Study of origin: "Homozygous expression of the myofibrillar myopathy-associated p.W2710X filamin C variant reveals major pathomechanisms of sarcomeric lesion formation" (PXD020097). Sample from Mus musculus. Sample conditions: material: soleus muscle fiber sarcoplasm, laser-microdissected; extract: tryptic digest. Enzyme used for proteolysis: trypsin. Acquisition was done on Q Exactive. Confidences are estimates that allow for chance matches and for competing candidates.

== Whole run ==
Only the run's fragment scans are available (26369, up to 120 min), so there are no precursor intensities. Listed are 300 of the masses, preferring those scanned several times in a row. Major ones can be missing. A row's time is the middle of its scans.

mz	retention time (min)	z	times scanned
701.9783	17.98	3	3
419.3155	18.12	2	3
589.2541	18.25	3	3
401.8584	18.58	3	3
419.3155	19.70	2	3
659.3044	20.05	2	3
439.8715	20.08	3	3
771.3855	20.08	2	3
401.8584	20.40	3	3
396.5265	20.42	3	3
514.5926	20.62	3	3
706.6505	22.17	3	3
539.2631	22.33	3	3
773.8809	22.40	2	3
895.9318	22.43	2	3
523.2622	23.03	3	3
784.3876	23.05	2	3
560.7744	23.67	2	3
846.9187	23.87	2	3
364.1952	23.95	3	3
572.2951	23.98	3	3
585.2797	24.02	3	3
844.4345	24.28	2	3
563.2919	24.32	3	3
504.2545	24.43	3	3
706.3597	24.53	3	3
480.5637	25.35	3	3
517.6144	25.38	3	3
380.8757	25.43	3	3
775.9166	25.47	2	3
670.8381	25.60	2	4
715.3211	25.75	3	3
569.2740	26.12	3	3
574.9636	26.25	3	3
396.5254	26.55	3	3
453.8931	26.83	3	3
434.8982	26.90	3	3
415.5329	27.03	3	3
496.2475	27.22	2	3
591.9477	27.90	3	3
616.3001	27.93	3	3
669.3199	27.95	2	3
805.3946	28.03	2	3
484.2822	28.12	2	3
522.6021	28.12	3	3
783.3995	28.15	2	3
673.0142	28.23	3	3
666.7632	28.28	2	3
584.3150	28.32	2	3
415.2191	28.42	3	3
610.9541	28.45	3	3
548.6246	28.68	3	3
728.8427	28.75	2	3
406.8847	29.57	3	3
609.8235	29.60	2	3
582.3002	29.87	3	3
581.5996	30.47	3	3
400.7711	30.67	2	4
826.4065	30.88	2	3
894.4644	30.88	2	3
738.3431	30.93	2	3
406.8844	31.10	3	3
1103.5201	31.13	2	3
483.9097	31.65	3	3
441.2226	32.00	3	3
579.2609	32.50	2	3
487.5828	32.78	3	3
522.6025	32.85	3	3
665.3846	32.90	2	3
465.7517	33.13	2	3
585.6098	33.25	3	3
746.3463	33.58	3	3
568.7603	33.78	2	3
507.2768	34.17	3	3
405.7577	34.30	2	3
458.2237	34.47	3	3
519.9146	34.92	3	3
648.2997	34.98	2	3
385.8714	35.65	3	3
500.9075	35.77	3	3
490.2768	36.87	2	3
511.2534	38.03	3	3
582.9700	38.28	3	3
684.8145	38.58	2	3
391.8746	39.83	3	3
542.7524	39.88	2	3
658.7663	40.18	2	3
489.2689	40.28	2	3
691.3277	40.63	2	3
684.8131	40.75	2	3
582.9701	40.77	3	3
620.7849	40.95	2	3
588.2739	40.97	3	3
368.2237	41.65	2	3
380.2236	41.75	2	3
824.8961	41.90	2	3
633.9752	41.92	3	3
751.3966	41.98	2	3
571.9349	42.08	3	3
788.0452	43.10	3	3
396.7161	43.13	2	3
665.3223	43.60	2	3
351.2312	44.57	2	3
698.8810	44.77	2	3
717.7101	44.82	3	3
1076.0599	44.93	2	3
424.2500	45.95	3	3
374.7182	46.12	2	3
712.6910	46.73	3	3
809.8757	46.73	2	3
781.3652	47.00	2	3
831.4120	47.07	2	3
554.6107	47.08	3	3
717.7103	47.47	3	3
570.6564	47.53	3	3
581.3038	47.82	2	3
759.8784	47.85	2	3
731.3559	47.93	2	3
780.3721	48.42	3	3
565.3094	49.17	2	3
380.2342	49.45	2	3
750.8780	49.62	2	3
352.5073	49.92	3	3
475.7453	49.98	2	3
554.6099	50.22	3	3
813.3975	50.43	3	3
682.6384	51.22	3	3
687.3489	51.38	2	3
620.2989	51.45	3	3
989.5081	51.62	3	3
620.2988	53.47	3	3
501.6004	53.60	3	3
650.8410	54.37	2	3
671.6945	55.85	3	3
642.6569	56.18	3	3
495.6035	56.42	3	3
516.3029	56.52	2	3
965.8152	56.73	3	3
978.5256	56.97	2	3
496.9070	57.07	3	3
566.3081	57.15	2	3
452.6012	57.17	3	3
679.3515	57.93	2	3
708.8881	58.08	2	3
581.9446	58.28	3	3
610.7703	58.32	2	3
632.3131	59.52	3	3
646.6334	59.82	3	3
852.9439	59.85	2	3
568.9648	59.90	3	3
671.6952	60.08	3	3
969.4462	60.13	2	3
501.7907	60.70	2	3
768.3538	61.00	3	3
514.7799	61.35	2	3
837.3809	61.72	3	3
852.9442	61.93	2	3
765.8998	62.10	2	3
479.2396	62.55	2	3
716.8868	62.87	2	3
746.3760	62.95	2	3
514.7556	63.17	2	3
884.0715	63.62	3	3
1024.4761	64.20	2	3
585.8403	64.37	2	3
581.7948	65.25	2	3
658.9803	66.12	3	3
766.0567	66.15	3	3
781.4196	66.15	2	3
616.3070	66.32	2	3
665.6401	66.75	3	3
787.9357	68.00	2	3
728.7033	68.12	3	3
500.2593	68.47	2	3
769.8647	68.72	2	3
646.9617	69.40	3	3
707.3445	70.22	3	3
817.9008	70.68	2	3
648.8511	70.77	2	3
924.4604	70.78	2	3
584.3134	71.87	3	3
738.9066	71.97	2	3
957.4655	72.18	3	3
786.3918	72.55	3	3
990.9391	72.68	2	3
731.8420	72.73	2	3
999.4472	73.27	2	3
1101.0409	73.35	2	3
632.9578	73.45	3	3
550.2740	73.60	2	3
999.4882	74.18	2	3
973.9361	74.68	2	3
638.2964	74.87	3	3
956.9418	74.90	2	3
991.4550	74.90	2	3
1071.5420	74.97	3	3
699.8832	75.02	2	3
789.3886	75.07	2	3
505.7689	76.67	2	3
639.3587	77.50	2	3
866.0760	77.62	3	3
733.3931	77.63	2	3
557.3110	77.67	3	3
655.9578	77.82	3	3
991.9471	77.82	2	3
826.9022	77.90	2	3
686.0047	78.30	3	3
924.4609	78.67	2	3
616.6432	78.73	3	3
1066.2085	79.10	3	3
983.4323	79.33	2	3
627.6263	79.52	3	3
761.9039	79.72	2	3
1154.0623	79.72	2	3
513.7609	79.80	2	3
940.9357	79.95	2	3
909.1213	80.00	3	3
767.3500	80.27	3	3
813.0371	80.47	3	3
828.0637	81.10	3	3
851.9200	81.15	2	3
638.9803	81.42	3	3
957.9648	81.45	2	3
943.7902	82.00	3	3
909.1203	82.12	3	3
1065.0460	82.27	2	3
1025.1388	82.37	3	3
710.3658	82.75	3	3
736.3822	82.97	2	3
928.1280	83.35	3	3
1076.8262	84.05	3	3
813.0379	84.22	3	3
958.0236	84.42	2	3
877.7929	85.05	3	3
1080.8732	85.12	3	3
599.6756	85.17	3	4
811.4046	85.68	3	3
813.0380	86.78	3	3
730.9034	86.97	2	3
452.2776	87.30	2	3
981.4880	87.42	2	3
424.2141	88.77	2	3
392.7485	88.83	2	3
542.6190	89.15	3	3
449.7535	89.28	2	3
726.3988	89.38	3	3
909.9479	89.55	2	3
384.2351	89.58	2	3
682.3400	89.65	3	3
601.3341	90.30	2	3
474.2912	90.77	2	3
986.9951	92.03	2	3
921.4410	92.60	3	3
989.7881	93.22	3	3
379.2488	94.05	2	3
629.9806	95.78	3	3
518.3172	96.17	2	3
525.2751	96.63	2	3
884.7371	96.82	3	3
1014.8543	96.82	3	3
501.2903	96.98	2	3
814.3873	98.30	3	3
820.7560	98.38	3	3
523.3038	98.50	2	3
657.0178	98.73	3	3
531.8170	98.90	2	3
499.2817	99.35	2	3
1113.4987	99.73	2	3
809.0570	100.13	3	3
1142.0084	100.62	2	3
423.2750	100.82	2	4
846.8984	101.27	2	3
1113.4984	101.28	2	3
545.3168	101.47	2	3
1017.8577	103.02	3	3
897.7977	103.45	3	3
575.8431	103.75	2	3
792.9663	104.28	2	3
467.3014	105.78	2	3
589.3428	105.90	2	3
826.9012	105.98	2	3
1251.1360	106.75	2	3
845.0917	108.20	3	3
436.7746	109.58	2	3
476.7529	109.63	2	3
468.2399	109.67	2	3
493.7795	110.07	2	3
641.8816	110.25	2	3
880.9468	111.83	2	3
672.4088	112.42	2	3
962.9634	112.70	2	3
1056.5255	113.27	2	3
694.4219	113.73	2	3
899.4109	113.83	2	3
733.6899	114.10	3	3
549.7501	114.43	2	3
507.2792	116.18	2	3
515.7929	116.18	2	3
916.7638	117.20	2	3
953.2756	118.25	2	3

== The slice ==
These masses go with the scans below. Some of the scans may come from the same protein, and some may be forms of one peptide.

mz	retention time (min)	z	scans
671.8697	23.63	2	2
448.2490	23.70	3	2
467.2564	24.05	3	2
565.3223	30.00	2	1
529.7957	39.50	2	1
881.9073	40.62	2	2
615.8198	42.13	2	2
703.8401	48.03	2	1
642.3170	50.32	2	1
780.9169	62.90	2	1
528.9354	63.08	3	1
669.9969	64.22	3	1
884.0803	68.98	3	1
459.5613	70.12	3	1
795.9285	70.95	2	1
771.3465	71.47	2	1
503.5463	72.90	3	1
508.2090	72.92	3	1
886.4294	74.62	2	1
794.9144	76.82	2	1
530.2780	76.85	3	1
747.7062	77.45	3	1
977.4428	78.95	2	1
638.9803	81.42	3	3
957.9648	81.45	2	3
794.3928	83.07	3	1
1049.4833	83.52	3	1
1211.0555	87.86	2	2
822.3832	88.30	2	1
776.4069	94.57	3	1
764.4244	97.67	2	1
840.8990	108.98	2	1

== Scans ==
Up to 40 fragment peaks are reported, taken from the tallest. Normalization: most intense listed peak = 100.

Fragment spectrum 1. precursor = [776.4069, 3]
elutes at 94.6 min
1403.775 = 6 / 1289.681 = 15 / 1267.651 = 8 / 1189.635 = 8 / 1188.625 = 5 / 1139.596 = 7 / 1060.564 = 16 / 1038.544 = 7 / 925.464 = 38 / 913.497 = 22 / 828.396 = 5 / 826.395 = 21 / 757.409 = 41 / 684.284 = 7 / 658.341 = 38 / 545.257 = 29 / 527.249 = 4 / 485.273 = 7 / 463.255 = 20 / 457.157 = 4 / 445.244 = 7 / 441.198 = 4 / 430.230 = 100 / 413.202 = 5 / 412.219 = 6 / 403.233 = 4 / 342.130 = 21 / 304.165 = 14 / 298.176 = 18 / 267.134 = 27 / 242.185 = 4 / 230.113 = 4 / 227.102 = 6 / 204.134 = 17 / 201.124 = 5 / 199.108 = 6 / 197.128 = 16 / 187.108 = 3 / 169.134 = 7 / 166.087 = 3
What each peak is: 204.134: y2+ +GK | 430.230: y4+ +PE | 545.257: y5+ +D | 658.341: y6+ +L | 757.409: y7+ +V | 913.497: y8+ +K[Formyl] | 1060.564: y9+ +F | 1188.625: y11+ +GA | 1289.681: y12+ +T | 242.185: b2+ +LK | 485.273: b5+ +GAD | 826.395: b8+ +PED | 925.464: b9+ +V | 1038.544: b10+ +I | 1139.596: b11+ +T | 1267.651: b13+ +GA | 187.108: y2-NH3+ | 412.219: y4-H2O+ | 413.202: y4-NH3+ | 527.249: y5-H2O+ | 199.108: int PE-CO | 227.102: int PE | 230.113: int TGA | 304.165: int FK[Formyl] | 342.130: int DPE | 403.233: int FK[Formyl]V | 441.198: int PEDV | 457.157: int DPED
Peptide: LKGADPEDVITGAFK[Formyl]VLDPEGK (0.90)

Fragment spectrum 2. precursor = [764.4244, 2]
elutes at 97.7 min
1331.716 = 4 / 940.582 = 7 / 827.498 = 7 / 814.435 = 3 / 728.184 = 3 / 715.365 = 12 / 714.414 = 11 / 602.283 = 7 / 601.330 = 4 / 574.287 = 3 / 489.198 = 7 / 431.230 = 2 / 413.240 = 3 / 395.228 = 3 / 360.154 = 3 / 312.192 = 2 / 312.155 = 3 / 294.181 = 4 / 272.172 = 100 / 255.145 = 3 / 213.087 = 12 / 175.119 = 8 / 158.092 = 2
What each peak is: 175.119: y1+ +R | 272.172: y2+ +P | 601.330: y5+ +LTD | 714.414: y6+ +L | 827.498: y7+ +L | 940.582: y8+ +L | 1331.716: y11+ +DFE | 312.155: b3+ +VPD | 814.435: b7+ | 158.092: y1-NH3+ | 255.145: y2-NH3+ | 213.087: int PD | 360.154: int PDF | 489.198: int PDFE | 602.283: int PDFEL | 715.365: int PDFELL
Peptide: VPDFELLLLTDPR (0.99)

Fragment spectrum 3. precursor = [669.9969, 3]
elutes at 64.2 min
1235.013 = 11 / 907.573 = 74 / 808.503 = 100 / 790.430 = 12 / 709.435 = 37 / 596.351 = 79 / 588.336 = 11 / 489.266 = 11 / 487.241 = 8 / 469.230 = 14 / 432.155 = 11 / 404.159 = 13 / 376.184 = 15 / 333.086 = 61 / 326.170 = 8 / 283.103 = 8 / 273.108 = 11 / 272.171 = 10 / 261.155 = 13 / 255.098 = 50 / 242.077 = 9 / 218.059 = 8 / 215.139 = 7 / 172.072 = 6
What each peak is: 261.155: y2+ +NK | 376.184: y3+ +D | 489.266: y4+ +I | 588.336: y5+ +V | 790.430: y7+ +TT | 273.108: b2+ +[Acetyl]-TE | 487.241: b4+ +IT | 255.098: b2-H2O+ | 469.230: b4-H2O+
Peptide: [Acetyl]-TEITAEGNASTTTTVIDNK (0.90)

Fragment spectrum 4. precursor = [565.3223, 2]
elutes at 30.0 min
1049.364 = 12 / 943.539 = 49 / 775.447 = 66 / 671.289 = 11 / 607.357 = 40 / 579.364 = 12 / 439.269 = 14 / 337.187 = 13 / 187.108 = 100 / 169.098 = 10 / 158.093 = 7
What each peak is: 187.108: y2+ +PA | 439.269: b5+ | 607.357: b7+ +PA | 775.447: b9+ +PA | 943.539: b11+ +PA | 169.098: y2-H2O+ | 337.187: y4-H2O+ | 579.364: a7+
Peptide: KPAAAPAPAPAPA (0.90)

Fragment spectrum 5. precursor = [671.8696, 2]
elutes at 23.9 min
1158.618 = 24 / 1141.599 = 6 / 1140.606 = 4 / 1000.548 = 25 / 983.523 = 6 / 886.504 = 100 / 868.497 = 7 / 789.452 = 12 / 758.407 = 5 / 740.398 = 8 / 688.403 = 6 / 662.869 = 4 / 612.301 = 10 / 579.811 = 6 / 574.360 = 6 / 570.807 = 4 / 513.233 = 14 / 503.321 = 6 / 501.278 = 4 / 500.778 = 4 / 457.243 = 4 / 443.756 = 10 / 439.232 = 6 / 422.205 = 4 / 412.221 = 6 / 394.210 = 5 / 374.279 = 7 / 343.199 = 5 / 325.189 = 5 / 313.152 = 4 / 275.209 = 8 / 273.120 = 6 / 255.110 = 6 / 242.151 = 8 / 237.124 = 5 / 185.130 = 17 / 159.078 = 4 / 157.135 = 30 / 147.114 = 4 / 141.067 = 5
What each peak is: 147.114: y1+ +K | 275.209: y2+ +K | 374.279: y3+ +V | 503.321: y4+ +E | 574.360: y5+ +A | 688.403: y6+ +N | 789.452: y7+ +T | 886.504: y8+ +P | 443.756: y8++ | 1000.548: y9+ +N | 500.778: y9++ | 1158.618: y11+ +GT | 579.811: y11++ | 185.130: b2+ +AL | 242.151: b3+ +G | 343.199: b4+ +T | 457.243: b5+ +N | 868.497: y8-H2O+ | 983.523: y9-NH3+ | 1140.606: y11-H2O+ | 1141.599: y11-NH3+ | 570.807: y11-H2O++ | 325.189: b4-H2O+ | 439.232: b5-H2O+ | 157.135: a2+ | 662.869: precursor-H2O++ | 141.067: int GT-H2O | 159.078: int GT | 255.110: int GTN-H2O | 273.120: int GTN | 313.152: int TNP | 513.233: int PTNAE | 612.301: int PTNAEV | 501.278: y9++ 13C
Peptide: ALGTNPTNAEVKK (0.99)

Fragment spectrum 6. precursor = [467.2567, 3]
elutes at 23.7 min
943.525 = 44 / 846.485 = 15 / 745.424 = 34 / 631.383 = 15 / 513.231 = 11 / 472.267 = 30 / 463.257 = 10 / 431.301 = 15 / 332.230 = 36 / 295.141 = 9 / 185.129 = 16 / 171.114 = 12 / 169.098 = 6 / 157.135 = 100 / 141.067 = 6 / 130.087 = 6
Relative to scan 5, this peptide measures about 57.02 Da heavier. Shared peaks include scan 5's b2+. Shifted by that mass: that scan's y2+ to 332.230, y3+ to 431.301, y5+ to 631.383, y6+ to 745.424, y8+ to 943.525.
What each peak is: 332.230: y2+ +K[Carbamidomethyl]K | 431.301: y3+ +V | 631.383: y5+ +AE | 745.424: y6+ +N | 943.525: y8+ +PT | 472.267: y8++ | 185.129: b2+ +AL | 130.087: y1-NH3+ | 463.257: y8-H2O++ | 157.135: a2+ | 171.114: int LG | 513.231: int PTNAE
Peptide: ALGTNPTNAEVK[Carbamidomethyl]K (0.70)

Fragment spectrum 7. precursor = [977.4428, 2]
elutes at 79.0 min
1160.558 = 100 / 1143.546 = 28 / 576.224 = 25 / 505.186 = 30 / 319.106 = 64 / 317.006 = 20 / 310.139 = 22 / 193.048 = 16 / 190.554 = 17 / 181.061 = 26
What each peak is: 1160.558: y11+ | 319.106: b2+ +[Carbamidomethyl]-NM[Oxidation] | 505.186: b3+ +W | 576.224: b4+ +A | 1143.546: y11-NH3+ | 310.139: int PPD
Peptide: [Carbamidomethyl]-NM[Oxidation]WAAFPPDVGGNVDYK (0.40)

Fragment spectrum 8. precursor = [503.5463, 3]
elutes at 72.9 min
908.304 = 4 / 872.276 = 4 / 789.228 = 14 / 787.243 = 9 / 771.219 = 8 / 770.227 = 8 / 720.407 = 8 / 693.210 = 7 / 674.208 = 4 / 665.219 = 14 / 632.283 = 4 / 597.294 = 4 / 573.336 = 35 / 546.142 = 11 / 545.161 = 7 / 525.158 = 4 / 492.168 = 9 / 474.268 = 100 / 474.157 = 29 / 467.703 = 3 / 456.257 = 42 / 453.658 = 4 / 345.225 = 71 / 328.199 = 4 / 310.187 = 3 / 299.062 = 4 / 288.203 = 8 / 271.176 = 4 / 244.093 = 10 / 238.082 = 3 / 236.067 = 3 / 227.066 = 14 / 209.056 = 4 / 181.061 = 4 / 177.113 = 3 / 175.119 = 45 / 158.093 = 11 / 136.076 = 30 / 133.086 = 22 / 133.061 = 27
What each peak is: 175.119: y1+ +R | 288.203: y2+ +L | 345.225: y3+ +G | 474.268: y4+ +E | 573.336: y5+ +V | 720.407: y6+ +F | 244.093: b2+ +DQ | 789.228: b7+ | 158.093: y1-NH3+ | 271.176: y2-NH3+ | 328.199: y3-NH3+ | 456.257: y4-H2O+ | 227.066: b2-NH3+ | 771.219: b7-H2O+ | 136.076: immonium Y
Peptide: DQGGYEDFVEGLR with an aluminium ion in place of three protons (+23.958 Da); the site is not settled (0.90)

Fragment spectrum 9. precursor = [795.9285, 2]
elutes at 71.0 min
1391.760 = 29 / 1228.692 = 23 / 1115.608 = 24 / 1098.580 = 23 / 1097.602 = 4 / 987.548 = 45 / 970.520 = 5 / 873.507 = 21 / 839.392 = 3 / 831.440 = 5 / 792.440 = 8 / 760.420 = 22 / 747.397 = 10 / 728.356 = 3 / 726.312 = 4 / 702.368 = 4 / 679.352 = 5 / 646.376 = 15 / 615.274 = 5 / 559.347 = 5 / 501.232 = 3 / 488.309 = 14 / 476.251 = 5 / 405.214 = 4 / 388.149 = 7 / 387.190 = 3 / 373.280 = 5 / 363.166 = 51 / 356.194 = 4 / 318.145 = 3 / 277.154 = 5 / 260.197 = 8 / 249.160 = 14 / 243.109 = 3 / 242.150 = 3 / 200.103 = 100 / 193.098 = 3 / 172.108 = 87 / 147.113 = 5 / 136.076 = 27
What each peak is: no ion series assigned
Peptide: unidentified

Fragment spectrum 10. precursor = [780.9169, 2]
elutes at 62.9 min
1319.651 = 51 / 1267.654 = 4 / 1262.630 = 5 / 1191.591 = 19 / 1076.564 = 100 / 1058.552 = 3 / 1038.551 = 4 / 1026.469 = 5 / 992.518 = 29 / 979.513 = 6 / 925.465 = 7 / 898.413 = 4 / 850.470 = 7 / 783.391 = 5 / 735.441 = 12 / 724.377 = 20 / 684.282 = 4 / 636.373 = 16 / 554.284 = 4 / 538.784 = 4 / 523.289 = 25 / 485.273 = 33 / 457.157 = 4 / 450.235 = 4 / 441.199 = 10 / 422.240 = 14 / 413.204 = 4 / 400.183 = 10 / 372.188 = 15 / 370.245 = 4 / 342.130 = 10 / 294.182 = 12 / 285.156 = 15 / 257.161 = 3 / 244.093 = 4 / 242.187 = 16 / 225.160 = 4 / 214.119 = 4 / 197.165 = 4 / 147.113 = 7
Compared with scan 1, the neutral mass is about 766.38 Da lighter. The peaks in common include scan 1's b2+, b5+, b9+, b10+ and b13+. Shifted by that mass: that scan's y8+ to 147.113 (y1+ here), y9+ to 294.182 (y2+ here), y11+ to 422.240 (y4+ here), y12+ to 523.289 (y5+ here).
What each peak is: 147.113: y1+ +K | 294.182: y2+ +F | 422.240: y4+ +GA | 523.289: y5+ +T | 636.373: y6+ +I | 735.441: y7+ +V | 850.470: y8+ +D | 979.513: y9+ +E | 1076.564: y10+ +P | 538.784: y10++ | 1191.591: y11+ +D | 1262.630: y12+ +A | 1319.651: y13+ +G | 724.377: y14++ +K | 242.187: b2+ +LK | 370.245: b4+ +GA | 485.273: b5+ +D | 925.465: b9+ | 1038.551: b10+ +I | 1267.654: b13+ +TGA | 1058.552: y10-H2O+ | 225.160: b2-NH3+ | 244.093: int GAD | 257.161: int KGA | 342.130: int DPE | 372.188: int KGAD | 441.199: int PEDV | 457.157: int DPED | 554.284: int PEDVI
Peptide: LKGADPEDVITGAFK (0.99)

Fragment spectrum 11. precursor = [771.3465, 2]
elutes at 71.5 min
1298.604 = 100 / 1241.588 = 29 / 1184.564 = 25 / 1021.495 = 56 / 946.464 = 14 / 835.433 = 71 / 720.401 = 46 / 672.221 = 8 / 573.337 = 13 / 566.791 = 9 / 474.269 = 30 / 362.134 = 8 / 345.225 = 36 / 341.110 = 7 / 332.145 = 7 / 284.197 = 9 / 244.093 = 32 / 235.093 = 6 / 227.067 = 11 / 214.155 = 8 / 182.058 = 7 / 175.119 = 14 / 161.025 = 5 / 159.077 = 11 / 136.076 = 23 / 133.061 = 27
Compared with scan 8, the neutral mass is about 33.06 Da heavier. Recurring here: scan 8's b2+, y1+, y3+, y4+, y5+ and y6+.
What each peak is: 175.119: y1+ +R | 345.225: y3+ +GL | 474.269: y4+ +E | 573.337: y5+ +V | 720.401: y6+ +F | 835.433: y7+ +D | 1021.495: y8+ +E[Carbamidomethyl] | 1184.564: y9+ +Y | 1241.588: y10+ +G | 1298.604: y11+ +G | 244.093: b2+ +DQ | 227.067: b2-NH3+ | 341.110: b4-NH3+ | 136.076: immonium Y
Peptide: DQGGYE[Carbamidomethyl]DFVEGLR (0.75)

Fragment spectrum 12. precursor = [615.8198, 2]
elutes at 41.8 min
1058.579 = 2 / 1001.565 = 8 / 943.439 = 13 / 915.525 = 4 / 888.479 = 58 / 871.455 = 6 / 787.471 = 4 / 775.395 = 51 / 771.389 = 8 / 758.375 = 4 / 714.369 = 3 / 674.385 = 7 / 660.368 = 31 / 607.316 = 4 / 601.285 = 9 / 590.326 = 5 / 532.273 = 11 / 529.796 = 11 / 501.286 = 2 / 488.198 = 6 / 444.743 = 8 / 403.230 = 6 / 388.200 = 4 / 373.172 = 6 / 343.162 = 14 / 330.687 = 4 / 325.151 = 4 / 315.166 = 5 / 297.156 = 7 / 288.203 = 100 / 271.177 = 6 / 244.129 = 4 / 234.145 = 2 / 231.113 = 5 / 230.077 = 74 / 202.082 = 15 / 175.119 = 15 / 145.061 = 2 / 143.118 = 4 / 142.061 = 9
What each peak is: 175.119: y1+ +R | 288.203: y2+ +L | 403.230: y3+ +D | 532.273: y4+ +E | 660.368: y5+ +K | 330.687: y5++ | 775.395: y6+ +D | 388.200: y6++ | 888.479: y7+ +I | 444.743: y7++ | 1001.565: y8+ +I | 501.286: y8++ | 1058.579: y9+ +G | 529.796: y9++ | 230.077: b2+ +[Carbamidomethyl]-DG | 343.162: b3+ +I | 943.439: b8+ | 271.177: y2-NH3+ | 758.375: y6-NH3+ | 871.455: y7-NH3+ | 325.151: b3-H2O+ | 145.061: a1+ | 202.082: a2+ | 315.166: a3+ | 244.129: int DK | 373.172: int DKE | 488.198: int DKED
Peptide: [Carbamidomethyl]-DGIIDKEDLR (0.80) or D[Carbamidomethyl]GIIDKEDLR (0.05)

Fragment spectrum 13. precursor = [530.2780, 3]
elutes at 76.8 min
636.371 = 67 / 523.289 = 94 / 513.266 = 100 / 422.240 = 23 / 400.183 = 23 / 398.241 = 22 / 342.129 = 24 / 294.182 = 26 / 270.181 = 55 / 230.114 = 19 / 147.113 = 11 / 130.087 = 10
What each peak is: 147.113: y1+ +K | 294.182: y2+ +F | 422.240: y4+ +GA | 523.289: y5+ +T | 636.371: y6+ +I | 270.181: b2+ +LK[Formyl] | 398.241: b4+ +GA | 513.266: b5+ +D | 130.087: y1-NH3+ | 230.114: int TGA | 342.129: int DPE | 400.183: int K[Formyl]GAD
Peptide: LK[Formyl]GADPEDVITGAFK (0.45) or [Formyl]-LKGADPEDVITGAFK (0.40)

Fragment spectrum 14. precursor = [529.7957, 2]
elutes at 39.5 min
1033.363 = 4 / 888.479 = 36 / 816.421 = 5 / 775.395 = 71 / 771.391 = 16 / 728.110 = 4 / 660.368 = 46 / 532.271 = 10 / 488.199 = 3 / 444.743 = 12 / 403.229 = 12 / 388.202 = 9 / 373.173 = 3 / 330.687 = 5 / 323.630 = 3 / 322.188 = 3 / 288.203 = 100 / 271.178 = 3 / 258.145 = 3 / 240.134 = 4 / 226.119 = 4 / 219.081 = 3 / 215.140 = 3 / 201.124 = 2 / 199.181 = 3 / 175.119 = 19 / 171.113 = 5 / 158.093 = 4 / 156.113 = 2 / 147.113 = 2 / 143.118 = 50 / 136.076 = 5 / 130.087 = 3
What each peak is: 175.119: y1+ +R | 288.203: y2+ +L | 403.229: y3+ +D | 532.271: y4+ +E | 660.368: y5+ +K | 330.687: y5++ | 775.395: y6+ +D | 388.202: y6++ | 888.479: y7+ +I | 444.743: y7++ | 171.113: b2+ +GI | 771.391: b7+ | 158.093: y1-NH3+ | 271.178: y2-NH3+ | 143.118: a2+ | 240.134: int KE-H2O | 258.145: int KE | 373.173: int DKE | 488.199: int DKED
Peptide: GIIDKEDLR (0.99)

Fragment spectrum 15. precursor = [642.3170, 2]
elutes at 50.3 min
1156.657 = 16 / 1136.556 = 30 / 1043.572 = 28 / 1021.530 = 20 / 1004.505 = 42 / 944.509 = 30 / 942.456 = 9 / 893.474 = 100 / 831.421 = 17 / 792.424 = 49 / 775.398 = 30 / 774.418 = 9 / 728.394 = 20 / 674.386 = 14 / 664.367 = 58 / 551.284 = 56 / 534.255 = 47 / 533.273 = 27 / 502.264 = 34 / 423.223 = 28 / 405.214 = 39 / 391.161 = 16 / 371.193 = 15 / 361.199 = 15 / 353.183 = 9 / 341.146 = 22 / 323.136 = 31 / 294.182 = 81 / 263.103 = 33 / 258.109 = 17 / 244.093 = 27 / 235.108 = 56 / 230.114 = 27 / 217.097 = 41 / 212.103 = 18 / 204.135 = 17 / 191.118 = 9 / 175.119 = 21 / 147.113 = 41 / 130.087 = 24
What each peak is: 147.113: y1+ +K | 294.182: y2+ +F | 423.223: y3+ +E | 551.284: y4+ +Q | 664.367: y5+ +I | 792.424: y6+ +Q | 893.474: y7+ +T | 1021.530: y8+ +Q | 1136.556: y9+ +D | 263.103: b2+ +FD | 391.161: b3+ +Q | 130.087: y1-NH3+ | 405.214: y3-H2O+ | 533.273: y4-H2O+ | 534.255: y4-NH3+ | 774.418: y6-H2O+ | 775.398: y6-NH3+ | 1004.505: y8-NH3+ | 502.264: y8-H2O++ | 235.108: a2+ | 212.103: int QT-H2O | 230.114: int QT | 244.093: int DQ | 258.109: int QE | 353.183: int IQE-H2O | 371.193: int IQE
Peptide: FDQTQIQEFK (0.99)
Likely interfering peptide: KLVIIEGDLER (2+), giving 175.119: y1+ | 831.421: y7+ | 944.509: y8+ | 1043.572: y9+ | 1156.657: y10+

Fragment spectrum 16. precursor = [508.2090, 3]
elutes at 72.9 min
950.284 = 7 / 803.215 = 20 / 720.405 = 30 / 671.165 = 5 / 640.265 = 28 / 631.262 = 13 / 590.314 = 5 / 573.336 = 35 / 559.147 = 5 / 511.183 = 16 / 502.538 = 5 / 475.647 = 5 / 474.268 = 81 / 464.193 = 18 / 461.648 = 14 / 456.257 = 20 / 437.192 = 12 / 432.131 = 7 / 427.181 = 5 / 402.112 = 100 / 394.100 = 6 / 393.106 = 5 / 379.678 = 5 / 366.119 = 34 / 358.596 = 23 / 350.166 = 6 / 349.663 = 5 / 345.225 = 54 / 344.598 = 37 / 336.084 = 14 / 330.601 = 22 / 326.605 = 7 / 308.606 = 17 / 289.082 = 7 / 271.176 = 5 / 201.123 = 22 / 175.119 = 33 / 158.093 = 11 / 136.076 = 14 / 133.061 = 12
Relative to scan 8, this peptide measures about 13.99 Da heavier. Recurring here: scan 8's y1+, y3+, y4+, y5+ and y6+. Shifted by that mass: scan 8's b7+ to 803.215.
What each peak is: 175.119: y1+ +R | 345.225: y3+ +GL | 474.268: y4+ +E | 573.336: y5+ +V | 720.405: y6+ +F | 437.192: y7++ +D[Cation:Ca] | 640.265: y11++ | 427.181: y11+++ | 803.215: b7+ | 950.284: b8+ +F | 158.093: y1-NH3+ | 271.176: y2-NH3+ | 456.257: y4-H2O+ | 631.262: y11-H2O++ | 502.538: precursor-NH3+++ | 136.076: immonium Y
Peptide: DQGGYEDFVEGLR with a calcium ion in place of two protons (+37.947 Da) (unlocalised) (0.90)

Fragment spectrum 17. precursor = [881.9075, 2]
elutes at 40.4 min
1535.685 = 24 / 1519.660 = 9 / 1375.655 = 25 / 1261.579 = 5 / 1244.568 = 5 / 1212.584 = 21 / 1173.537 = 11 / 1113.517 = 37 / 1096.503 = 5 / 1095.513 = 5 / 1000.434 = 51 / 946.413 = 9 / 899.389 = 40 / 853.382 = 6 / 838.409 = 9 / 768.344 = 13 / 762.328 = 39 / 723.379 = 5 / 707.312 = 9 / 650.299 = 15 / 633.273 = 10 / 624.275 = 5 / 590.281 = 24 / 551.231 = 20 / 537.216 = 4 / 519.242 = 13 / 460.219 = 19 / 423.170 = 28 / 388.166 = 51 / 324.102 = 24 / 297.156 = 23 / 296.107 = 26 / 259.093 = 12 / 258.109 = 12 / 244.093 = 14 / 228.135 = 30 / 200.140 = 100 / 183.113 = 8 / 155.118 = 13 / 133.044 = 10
What each peak is: 519.242: y4+ | 590.281: y5+ +A | 762.328: y7+ +GD | 899.389: y8+ +H | 1000.434: y9+ +T | 1113.517: y10+ +I | 1212.584: y11+ +V | 1375.655: y12+ +Y | 1535.685: y13+ +C[Carbamidomethyl] | 768.344: y13++ | 228.135: b2+ +NI | 388.166: b3+ +C[Carbamidomethyl] | 551.231: b4+ +Y | 650.299: b5+ +V | 1173.537: b10+ | 1244.568: b11+ +A | 258.109: y2-H2O+ | 259.093: y2-NH3+ | 1095.513: y10-H2O+ | 1096.503: y10-NH3+ | 633.273: b5-NH3+ | 200.140: a2+ | 244.093: int DQ | 296.107: int C[Carbamidomethyl]Y-CO | 324.102: int C[Carbamidomethyl]Y | 423.170: int C[Carbamidomethyl]YV | 133.044: immonium C(cam)
Peptide: NIC[Carbamidomethyl]YVITHGDAKDQE (0.99)

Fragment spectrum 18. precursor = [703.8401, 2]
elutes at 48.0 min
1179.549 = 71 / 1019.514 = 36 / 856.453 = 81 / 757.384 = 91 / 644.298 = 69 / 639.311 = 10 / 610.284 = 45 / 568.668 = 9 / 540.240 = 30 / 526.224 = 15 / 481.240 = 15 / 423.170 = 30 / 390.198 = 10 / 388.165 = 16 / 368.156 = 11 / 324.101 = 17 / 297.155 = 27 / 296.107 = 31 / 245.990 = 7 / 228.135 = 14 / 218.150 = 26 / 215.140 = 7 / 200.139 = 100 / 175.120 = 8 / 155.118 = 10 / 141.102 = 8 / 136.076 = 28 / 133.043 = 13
Against scan 17, the neutral mass is about 356.13 Da lighter. Shared peaks include scan 17's b2+ and b3+. Shifted by that mass: scan 17's y9+ to 644.298 (y6+ here), y10+ to 757.384 (y7+ here), y11+ to 856.453 (y8+ here), y12+ to 1019.514 (y9+ here), y13+ to 1179.549 (y10+ here).
What each peak is: 218.150: y2+ +AK | 390.198: y4+ +GD | 644.298: y6+ +TH[Oxidation] | 757.384: y7+ +I | 856.453: y8+ +V | 1019.514: y9+ +Y | 1179.549: y10+ +C[Carbamidomethyl] | 228.135: b2+ +NI | 388.165: b3+ +C[Carbamidomethyl] | 526.224: y5-NH3+ | 200.139: a2+ | 215.140: int IT | 296.107: int C[Carbamidomethyl]Y-CO | 324.101: int C[Carbamidomethyl]Y | 423.170: int C[Carbamidomethyl]YV | 133.043: immonium C(cam) | 136.076: immonium Y
Peptide: NIC[Carbamidomethyl]YVITH[Oxidation]GDAK (0.75)

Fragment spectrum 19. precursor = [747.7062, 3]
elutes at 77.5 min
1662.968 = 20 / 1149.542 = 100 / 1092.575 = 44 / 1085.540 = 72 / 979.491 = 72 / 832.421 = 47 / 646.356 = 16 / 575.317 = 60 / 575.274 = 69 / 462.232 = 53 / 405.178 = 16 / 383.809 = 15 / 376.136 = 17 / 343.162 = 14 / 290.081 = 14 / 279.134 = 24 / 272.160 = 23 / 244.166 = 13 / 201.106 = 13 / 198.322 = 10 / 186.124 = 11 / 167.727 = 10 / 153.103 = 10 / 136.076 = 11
What each peak is: 462.232: y4+ | 646.356: y6+ +AI | 1149.542: y10+ | 575.274: y10++ | 186.124: b1+ +[Carbamidomethyl]-K | 575.317: b4+ +IEF | 832.421: b6+ +EQ | 979.491: b7+ +F | 1092.575: b8+ +L | 1085.540: y10-CH4SO+ | 272.160: int AIS | 376.136: int PMM[Oxidation] | 405.178: int FEQ
Peptide: [Carbamidomethyl]-KIEFEQFLPMM[Oxidation]QAISNNK (0.20) or [Carbamidomethyl]-KIEFEQFLPM[Oxidation]MQAISNNK (0.15)

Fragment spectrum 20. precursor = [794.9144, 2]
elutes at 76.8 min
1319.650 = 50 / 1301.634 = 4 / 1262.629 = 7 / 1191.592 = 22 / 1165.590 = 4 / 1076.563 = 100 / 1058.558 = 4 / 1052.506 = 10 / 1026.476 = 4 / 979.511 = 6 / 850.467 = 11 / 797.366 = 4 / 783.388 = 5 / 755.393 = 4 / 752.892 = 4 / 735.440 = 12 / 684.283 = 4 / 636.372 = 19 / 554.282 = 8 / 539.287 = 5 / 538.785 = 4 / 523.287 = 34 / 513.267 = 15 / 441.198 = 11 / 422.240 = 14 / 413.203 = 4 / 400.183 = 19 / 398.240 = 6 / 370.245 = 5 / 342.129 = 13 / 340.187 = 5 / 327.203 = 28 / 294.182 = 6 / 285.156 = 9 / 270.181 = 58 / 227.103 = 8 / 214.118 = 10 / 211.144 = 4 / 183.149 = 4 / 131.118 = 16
Relative to scan 10, the neutral mass is about 27.99 Da heavier. The peaks in common include that scan's y7+, y8+, y9+, y10+, y10++, y11+, y12+ and y13+. Moved by the same mass: that scan's b2+ to 270.181, b4+ to 398.240, b5+ to 513.267.
What each peak is: 294.182: y2+ +FK | 422.240: y4+ +GA | 523.287: y5+ +T | 636.372: y6+ +I | 735.440: y7+ +V | 850.467: y8+ +D | 979.511: y9+ +E | 1076.563: y10+ +P | 538.785: y10++ | 1191.592: y11+ +D | 1262.629: y12+ +A | 1319.650: y13+ +G | 270.181: b2+ +LK[Formyl] | 327.203: b3+ +G | 398.240: b4+ +A | 513.267: b5+ +D | 1058.558: y10-H2O+ | 1301.634: y13-H2O+ | 370.245: a4+ | 214.118: int K[Formyl]G | 227.103: int PE | 285.156: int K[Formyl]GA | 342.129: int DPE | 400.183: int K[Formyl]GAD | 441.198: int PEDV | 554.282: int PEDVI | 539.287: y10++ 13C
Peptide: LK[Formyl]GADPEDVITGAFK (0.90)

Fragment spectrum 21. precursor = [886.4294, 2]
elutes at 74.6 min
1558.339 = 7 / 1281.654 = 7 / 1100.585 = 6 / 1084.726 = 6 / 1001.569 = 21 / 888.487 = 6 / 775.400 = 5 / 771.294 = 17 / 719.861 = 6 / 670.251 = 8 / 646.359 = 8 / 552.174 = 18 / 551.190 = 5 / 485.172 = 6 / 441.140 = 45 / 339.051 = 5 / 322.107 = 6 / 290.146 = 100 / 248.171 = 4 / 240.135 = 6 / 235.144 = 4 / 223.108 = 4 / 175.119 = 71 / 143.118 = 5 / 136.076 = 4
What each peak is: 175.119: y1+ +R | 290.146: y2+ +D | 441.140: y3+ +C[Trioxidation] | 670.251: y5+ +TQ | 771.294: y6+ +T | 646.359: b5+ | 775.400: b6+ +E | 888.487: b7+ +L | 1001.569: b8+ +L | 551.190: y4-H2O+ | 552.174: y4-NH3+ | 240.135: b2-NH3+
Peptide: KQFLEELLTTQC[Trioxidation]DR (0.90)

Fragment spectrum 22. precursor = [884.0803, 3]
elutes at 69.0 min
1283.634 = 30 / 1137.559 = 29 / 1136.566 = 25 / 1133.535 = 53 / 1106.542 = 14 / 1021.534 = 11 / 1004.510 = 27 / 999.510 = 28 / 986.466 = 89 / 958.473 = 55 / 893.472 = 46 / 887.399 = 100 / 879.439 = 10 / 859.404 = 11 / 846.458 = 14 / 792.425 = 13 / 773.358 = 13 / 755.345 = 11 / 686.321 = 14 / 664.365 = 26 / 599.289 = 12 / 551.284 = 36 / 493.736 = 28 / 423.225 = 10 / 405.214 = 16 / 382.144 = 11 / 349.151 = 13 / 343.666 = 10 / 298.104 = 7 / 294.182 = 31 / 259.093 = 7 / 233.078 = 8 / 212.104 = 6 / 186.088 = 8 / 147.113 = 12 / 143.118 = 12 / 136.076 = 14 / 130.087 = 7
Compared with scan 15, this peptide measures about 1366.60 Da heavier. Recurring here: scan 15's y2+, y3+, y4+, y5+, y6+, y7+, y8+ and y9+.
What each peak is: 147.113: y1+ +K | 294.182: y2+ +F | 423.225: y3+ +E | 551.284: y4+ +Q | 664.365: y5+ +I | 792.425: y6+ +Q | 893.472: y7+ +T | 1021.534: y8+ +Q | 1136.566: y9+ +D | 1283.634: y10+ +F | 599.289: b6+ | 686.321: b7+ +S | 343.666: b7++ | 773.358: b8+ +S | 887.399: b9+ +N | 986.466: b10+ +V | 493.736: b10++ | 1133.535: b11+ +F | 130.087: y1-NH3+ | 405.214: y3-H2O+ | 1004.510: y8-NH3+ | 755.345: b8-H2O+ | 859.404: a9+ | 958.473: a10+ | 382.144: int FSM[Oxidation]
Peptide: [Carbamidomethyl]-RAGAEGSSNVFSM[Oxidation]FDQTQIQEFK (0.70)

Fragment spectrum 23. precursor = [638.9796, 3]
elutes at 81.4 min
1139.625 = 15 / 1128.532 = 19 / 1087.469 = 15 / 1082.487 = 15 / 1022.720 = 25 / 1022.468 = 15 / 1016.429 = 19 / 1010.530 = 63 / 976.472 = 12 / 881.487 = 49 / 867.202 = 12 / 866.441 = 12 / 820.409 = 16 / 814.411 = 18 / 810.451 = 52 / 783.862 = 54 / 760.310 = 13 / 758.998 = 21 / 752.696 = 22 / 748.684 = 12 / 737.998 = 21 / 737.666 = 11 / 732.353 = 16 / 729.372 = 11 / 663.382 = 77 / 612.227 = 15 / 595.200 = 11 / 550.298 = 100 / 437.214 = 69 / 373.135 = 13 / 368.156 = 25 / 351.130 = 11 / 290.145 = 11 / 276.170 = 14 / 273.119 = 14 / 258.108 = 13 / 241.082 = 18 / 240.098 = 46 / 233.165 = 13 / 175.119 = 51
What each peak is: 175.119: y1+ +R | 290.145: y2+ +D | 437.214: y3+ +F | 550.298: y4+ +L | 663.382: y5+ +L | 810.451: y6+ +F | 881.487: y7+ +A | 1010.530: y8+ +E | 258.108: b2+ +EQ | 273.119: y2-NH3+ | 820.409: y13-H2O++ | 240.098: b2-H2O+ | 241.082: b2-NH3+ | 368.156: b3-H2O+ | 612.227: b5-H2O+ | 1016.429: b8-H2O+ | 1087.469: b9-H2O+ | 276.170: int FK | 373.135: int QED
Peptide: EQQEDFKEAFLLFDR (0.99)

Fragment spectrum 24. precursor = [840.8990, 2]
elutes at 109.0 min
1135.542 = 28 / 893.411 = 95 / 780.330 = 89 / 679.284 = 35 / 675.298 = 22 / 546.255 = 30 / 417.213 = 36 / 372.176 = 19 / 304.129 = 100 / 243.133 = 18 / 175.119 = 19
What each peak is: 175.119: y1+ +R | 679.284: y5+ | 780.330: y6+ +T | 893.411: y7+ +L | 1135.542: y9+ +EL | 304.129: b2+ +[Formyl]-QF | 417.213: b3+ +L | 546.255: b4+ +E | 675.298: b5+ +E | 243.133: int LE | 372.176: int LEE
Peptide: [Formyl]-QFLEELLTTQC[Carbamidomethyl]DR (0.90)

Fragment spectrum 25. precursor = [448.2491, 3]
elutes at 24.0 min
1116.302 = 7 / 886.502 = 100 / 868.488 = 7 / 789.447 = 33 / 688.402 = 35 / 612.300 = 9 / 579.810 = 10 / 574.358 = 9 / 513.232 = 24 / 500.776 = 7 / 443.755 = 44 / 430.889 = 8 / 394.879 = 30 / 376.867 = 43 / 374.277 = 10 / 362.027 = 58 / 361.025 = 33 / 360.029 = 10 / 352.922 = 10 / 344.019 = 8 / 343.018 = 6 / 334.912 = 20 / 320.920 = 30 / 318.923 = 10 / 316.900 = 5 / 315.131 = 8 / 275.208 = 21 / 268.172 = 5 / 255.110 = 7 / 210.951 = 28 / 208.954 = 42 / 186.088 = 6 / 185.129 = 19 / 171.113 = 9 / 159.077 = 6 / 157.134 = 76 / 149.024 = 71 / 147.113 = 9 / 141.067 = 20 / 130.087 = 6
Same neutral mass as scan 5, in a different charge state and at about the same time. The peaks in common include that scan's y3+, y5+, y6+, y7+, y8+, y8++, y9++ and y11++.
What each peak is: 147.113: y1+ +K | 275.208: y2+ +K | 374.277: y3+ +V | 574.358: y5+ +AE | 688.402: y6+ +N | 789.447: y7+ +T | 886.502: y8+ +P | 443.755: y8++ | 500.776: y9++ +N | 579.810: y11++ +GT | 185.129: b2+ +AL | 130.087: y1-NH3+ | 868.488: y8-H2O+ | 157.134: a2+ | 141.067: int GT-H2O | 159.077: int GT | 171.113: int LG | 186.088: int NA | 315.131: int NAE | 513.232: int PTNAE | 612.300: int PTNAEV
Peptide: ALGTNPTNAEVKK (0.99)

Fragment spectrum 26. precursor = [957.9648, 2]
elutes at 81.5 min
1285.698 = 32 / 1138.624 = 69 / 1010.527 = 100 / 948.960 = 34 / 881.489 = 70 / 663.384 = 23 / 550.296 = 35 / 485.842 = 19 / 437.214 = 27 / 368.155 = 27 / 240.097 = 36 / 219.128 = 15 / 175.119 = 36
Same neutral mass as scan 23, in a different charge state and at about the same time. Shared peaks include that scan's y1+, y3+, y4+, y5+, y7+ and y8+.
What each peak is: 175.119: y1+ +R | 437.214: y3+ +FD | 550.296: y4+ +L | 663.384: y5+ +L | 881.489: y7+ +AF | 1010.527: y8+ +E | 1138.624: y9+ +K | 1285.698: y10+ +F | 240.097: b2-H2O+ | 368.155: b3-H2O+ | 948.960: precursor-H2O++
Peptide: EQQEDFKEAFLLFDR (0.99)

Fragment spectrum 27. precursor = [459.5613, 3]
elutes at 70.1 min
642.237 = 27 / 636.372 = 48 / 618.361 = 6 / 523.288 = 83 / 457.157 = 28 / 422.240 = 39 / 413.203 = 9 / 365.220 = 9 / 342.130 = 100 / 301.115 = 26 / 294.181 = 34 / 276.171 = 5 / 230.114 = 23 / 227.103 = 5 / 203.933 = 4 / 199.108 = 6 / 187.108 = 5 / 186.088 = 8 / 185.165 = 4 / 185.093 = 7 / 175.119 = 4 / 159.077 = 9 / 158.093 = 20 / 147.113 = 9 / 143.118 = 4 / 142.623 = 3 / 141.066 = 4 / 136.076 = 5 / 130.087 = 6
Against scan 10, this peptide measures about 184.16 Da lighter. The peaks in common include that scan's y1+, y2+, y4+, y5+ and y6+. Shifted by that mass: that scan's b4+ to 186.088 (b2+ here), b5+ to 301.115 (b3+ here).
What each peak is: 147.113: y1+ +K | 294.181: y2+ +F | 365.220: y3+ +A | 422.240: y4+ +G | 523.288: y5+ +T | 636.372: y6+ +I | 186.088: b2+ +[Carbamidomethyl]-GA | 301.115: b3+ +D | 642.237: b6+ +PED | 130.087: y1-NH3+ | 276.171: y2-H2O+ | 618.361: y6-H2O+ | 158.093: a2+ | 141.066: int TG-H2O | 159.077: int TG | 199.108: int PE-CO | 227.103: int PE | 230.114: int TGA | 342.130: int DPE | 457.157: int DPED
Peptide: [Carbamidomethyl]-GADPEDVITGAFK (0.75)

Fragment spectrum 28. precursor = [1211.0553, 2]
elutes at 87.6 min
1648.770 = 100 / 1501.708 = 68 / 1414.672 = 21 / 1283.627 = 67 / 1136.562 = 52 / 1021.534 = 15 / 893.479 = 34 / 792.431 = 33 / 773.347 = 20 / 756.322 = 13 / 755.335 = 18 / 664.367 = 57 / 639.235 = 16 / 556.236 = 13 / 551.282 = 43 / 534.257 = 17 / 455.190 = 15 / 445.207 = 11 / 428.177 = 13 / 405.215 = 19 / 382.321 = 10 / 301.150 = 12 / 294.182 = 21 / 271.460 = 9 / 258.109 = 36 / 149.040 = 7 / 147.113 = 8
Relative to scan 15, this peptide measures about 1137.48 Da heavier. Shared peaks include that scan's y1+, y2+, y4+, y5+, y6+, y7+, y8+ and y9+.
What each peak is: 147.113: y1+ +K | 294.182: y2+ +F | 551.282: y4+ +QE | 664.367: y5+ +I | 792.431: y6+ +Q | 893.479: y7+ +T | 1021.534: y8+ +Q | 1136.562: y9+ +D | 1283.627: y10+ +F | 1414.672: y11+ +M | 1501.708: y12+ +S | 1648.770: y13+ +F | 773.347: b9+ | 405.215: y3-H2O+ | 534.257: y4-NH3+ | 455.190: b6-H2O+ | 755.335: b9-H2O+ | 756.322: b9-NH3+ | 258.109: int QE | 301.150: int SNV
Peptide: AGAEGSSNVFSMFDQTQIQEFK (0.98)

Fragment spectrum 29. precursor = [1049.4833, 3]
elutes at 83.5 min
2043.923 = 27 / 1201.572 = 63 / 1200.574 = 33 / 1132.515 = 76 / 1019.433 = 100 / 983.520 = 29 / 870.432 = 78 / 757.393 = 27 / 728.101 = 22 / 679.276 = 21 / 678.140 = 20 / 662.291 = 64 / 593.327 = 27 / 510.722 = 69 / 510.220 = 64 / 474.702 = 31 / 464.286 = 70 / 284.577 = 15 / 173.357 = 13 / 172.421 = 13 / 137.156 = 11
What each peak is: no ion series assigned
Peptide: unassigned

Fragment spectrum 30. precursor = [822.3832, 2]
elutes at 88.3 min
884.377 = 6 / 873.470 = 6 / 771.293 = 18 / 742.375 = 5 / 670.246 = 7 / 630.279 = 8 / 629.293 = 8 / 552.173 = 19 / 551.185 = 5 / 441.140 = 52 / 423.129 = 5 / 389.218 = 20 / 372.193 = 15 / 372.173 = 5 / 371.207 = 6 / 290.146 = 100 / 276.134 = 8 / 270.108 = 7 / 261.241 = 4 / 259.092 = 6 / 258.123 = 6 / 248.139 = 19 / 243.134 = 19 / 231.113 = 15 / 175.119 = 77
Relative to scan 21, this peptide measures about 128.09 Da lighter. Shared peaks include that scan's y1+, y2+, y3+, y5+ and y6+. Shifted by that mass: scan 21's b8+ to 873.470 (b7+ here).
What each peak is: 175.119: y1+ +R | 290.146: y2+ +D | 441.140: y3+ +C[Trioxidation] | 670.246: y5+ +TQ | 771.293: y6+ +T | 884.377: y7+ +L | 276.134: b2+ +QF | 389.218: b3+ +L | 873.470: b7+ | 423.129: y3-H2O+ | 551.185: y4-H2O+ | 552.173: y4-NH3+ | 258.123: b2-H2O+ | 371.207: b3-H2O+ | 372.193: b3-NH3+ | 629.293: b5-H2O+ | 630.279: b5-NH3+ | 742.375: b6-H2O+ | 248.139: a2+ | 243.134: int LE | 259.092: int EE
Peptide: QFLEELLTTQC[Trioxidation]DR (0.90)

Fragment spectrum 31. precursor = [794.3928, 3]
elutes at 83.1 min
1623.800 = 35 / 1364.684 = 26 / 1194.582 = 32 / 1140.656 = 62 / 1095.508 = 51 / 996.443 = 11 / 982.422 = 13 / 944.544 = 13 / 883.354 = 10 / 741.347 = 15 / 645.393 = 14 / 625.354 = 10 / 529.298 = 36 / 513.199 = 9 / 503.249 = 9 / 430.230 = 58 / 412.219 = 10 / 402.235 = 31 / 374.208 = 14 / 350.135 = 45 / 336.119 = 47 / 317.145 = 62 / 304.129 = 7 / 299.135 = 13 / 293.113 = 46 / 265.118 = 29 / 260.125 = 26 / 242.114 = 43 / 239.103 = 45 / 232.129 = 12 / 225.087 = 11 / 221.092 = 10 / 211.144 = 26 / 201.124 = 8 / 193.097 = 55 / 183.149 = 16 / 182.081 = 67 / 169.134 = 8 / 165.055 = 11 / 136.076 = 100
What each peak is: no ion series assigned
Peptide: no peptide assigned

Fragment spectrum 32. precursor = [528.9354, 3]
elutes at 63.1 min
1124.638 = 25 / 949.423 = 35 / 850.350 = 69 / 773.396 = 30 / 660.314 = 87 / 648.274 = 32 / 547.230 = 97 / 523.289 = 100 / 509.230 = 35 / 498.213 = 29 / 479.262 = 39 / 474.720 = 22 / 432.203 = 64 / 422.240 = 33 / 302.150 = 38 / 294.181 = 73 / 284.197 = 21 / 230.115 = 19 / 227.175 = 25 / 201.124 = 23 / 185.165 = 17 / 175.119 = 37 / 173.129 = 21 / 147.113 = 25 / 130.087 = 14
Against scan 10, this peptide measures about 23.97 Da heavier. Recurring here: that scan's y1+, y2+, y4+ and y5+. Shifted by that mass: that scan's b5+ to 509.230, b9+ to 949.423.
What each peak is: 147.113: y1+ +K | 294.181: y2+ +F | 422.240: y4+ +GA | 523.289: y5+ +T | 509.230: b5+ | 850.350: b8+ +PED | 949.423: b9+ +V | 130.087: y1-NH3+ | 230.115: int TGA
Peptide: LKGADPEDVITGAFK with an aluminium ion in place of three protons (+23.958 Da); the site is not settled (0.90)

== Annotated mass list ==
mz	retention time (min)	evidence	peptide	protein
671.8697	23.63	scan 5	ALGTNPTNAEVKK	Myl1
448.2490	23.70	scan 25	ALGTNPTNAEVKK	Myl1
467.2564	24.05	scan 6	ALGTNPTNAEVK[Carbamidomethyl]K (uncertain)	Myl1, if the peptide is right
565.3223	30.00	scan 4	KPAAAPAPAPAPA	Myl1
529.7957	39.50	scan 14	GIIDKEDLR	Myl11
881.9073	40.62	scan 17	NIC[Carbamidomethyl]YVITHGDAKDQE	Myl11
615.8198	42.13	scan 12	[Carbamidomethyl]-DGIIDKEDLR (site uncertain)	Myl11
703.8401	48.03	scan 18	NIC[Carbamidomethyl]YVITH[Oxidation]GDAK (uncertain)	Myl11, if the peptide is right
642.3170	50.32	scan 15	FDQTQIQEFK	Myl11
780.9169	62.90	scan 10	LKGADPEDVITGAFK	Myl11
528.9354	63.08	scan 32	LKGADPEDVITGAFK, carrying an aluminium ion in place of three protons (+23.958 Da) at an undetermined site	Myl11
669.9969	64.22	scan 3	[Acetyl]-TEITAEGNASTTTTVIDNK	Trdn
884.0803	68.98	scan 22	[Carbamidomethyl]-RAGAEGSSNVFSM[Oxidation]FDQTQIQEFK (uncertain)	Myl11, if the peptide is right
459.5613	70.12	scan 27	[Carbamidomethyl]-GADPEDVITGAFK (uncertain)	Myl11, if the peptide is right
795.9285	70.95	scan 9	not assigned	-
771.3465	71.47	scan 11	DQGGYE[Carbamidomethyl]DFVEGLR (uncertain)	Myl1, if the peptide is right
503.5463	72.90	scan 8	DQGGYEDFVEGLR with an aluminium ion in place of three protons (+23.958 Da); the site is not settled	Myl1
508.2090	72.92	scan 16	DQGGYEDFVEGLR with a calcium ion in place of two protons (+37.947 Da); the site is not settled	Myl1
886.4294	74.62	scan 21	KQFLEELLTTQC[Trioxidation]DR	Myl11
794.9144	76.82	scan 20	LK[Formyl]GADPEDVITGAFK	Myl11
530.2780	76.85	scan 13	LK[Formyl]GADPEDVITGAFK (site uncertain)	Myl11
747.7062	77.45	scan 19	[Carbamidomethyl]-KIEFEQFLPMM[Oxidation]QAISNNK (only a guess)	Myl1, if the peptide is right
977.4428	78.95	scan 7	[Carbamidomethyl]-NM[Oxidation]WAAFPPDVGGNVDYK (only a guess)	Myl11, if the peptide is right
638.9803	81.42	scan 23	EQQEDFKEAFLLFDR	Myl1
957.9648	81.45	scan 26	EQQEDFKEAFLLFDR	Myl1
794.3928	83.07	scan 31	not assigned	-
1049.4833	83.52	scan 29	not assigned	-
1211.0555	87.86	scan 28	AGAEGSSNVFSMFDQTQIQEFK	Myl11
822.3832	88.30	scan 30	QFLEELLTTQC[Trioxidation]DR	Myl11
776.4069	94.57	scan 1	LKGADPEDVITGAFK[Formyl]VLDPEGK	Myl11
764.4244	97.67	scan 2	VPDFELLLLTDPR	Myoz2
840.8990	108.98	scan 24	[Formyl]-QFLEELLTTQC[Carbamidomethyl]DR	Myl11

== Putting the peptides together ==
- Scans 1, 10, 12, 13, 14, 15, 17, 20, 21, 24, 28, 30 and 32: 9 peptides of Myosin regulatory light chain 11 (Myl11, P97457). These scans cover residues 10-31, 42-51, 91-112, 117-130 and 155-169 of its 169 residues. Scans 7, 18, 22 and 27 may belong here too.
- Scans 4, 5, 8, 16, 23, 25 and 26: 4 peptides of Myosin light chain 1/3, skeletal muscle isoform (Myl1, P05977). These scans cover residues 9-21, 44-58, 75-87 and 119-131 of its 188 residues. Scans 6, 11 and 19 may belong here too.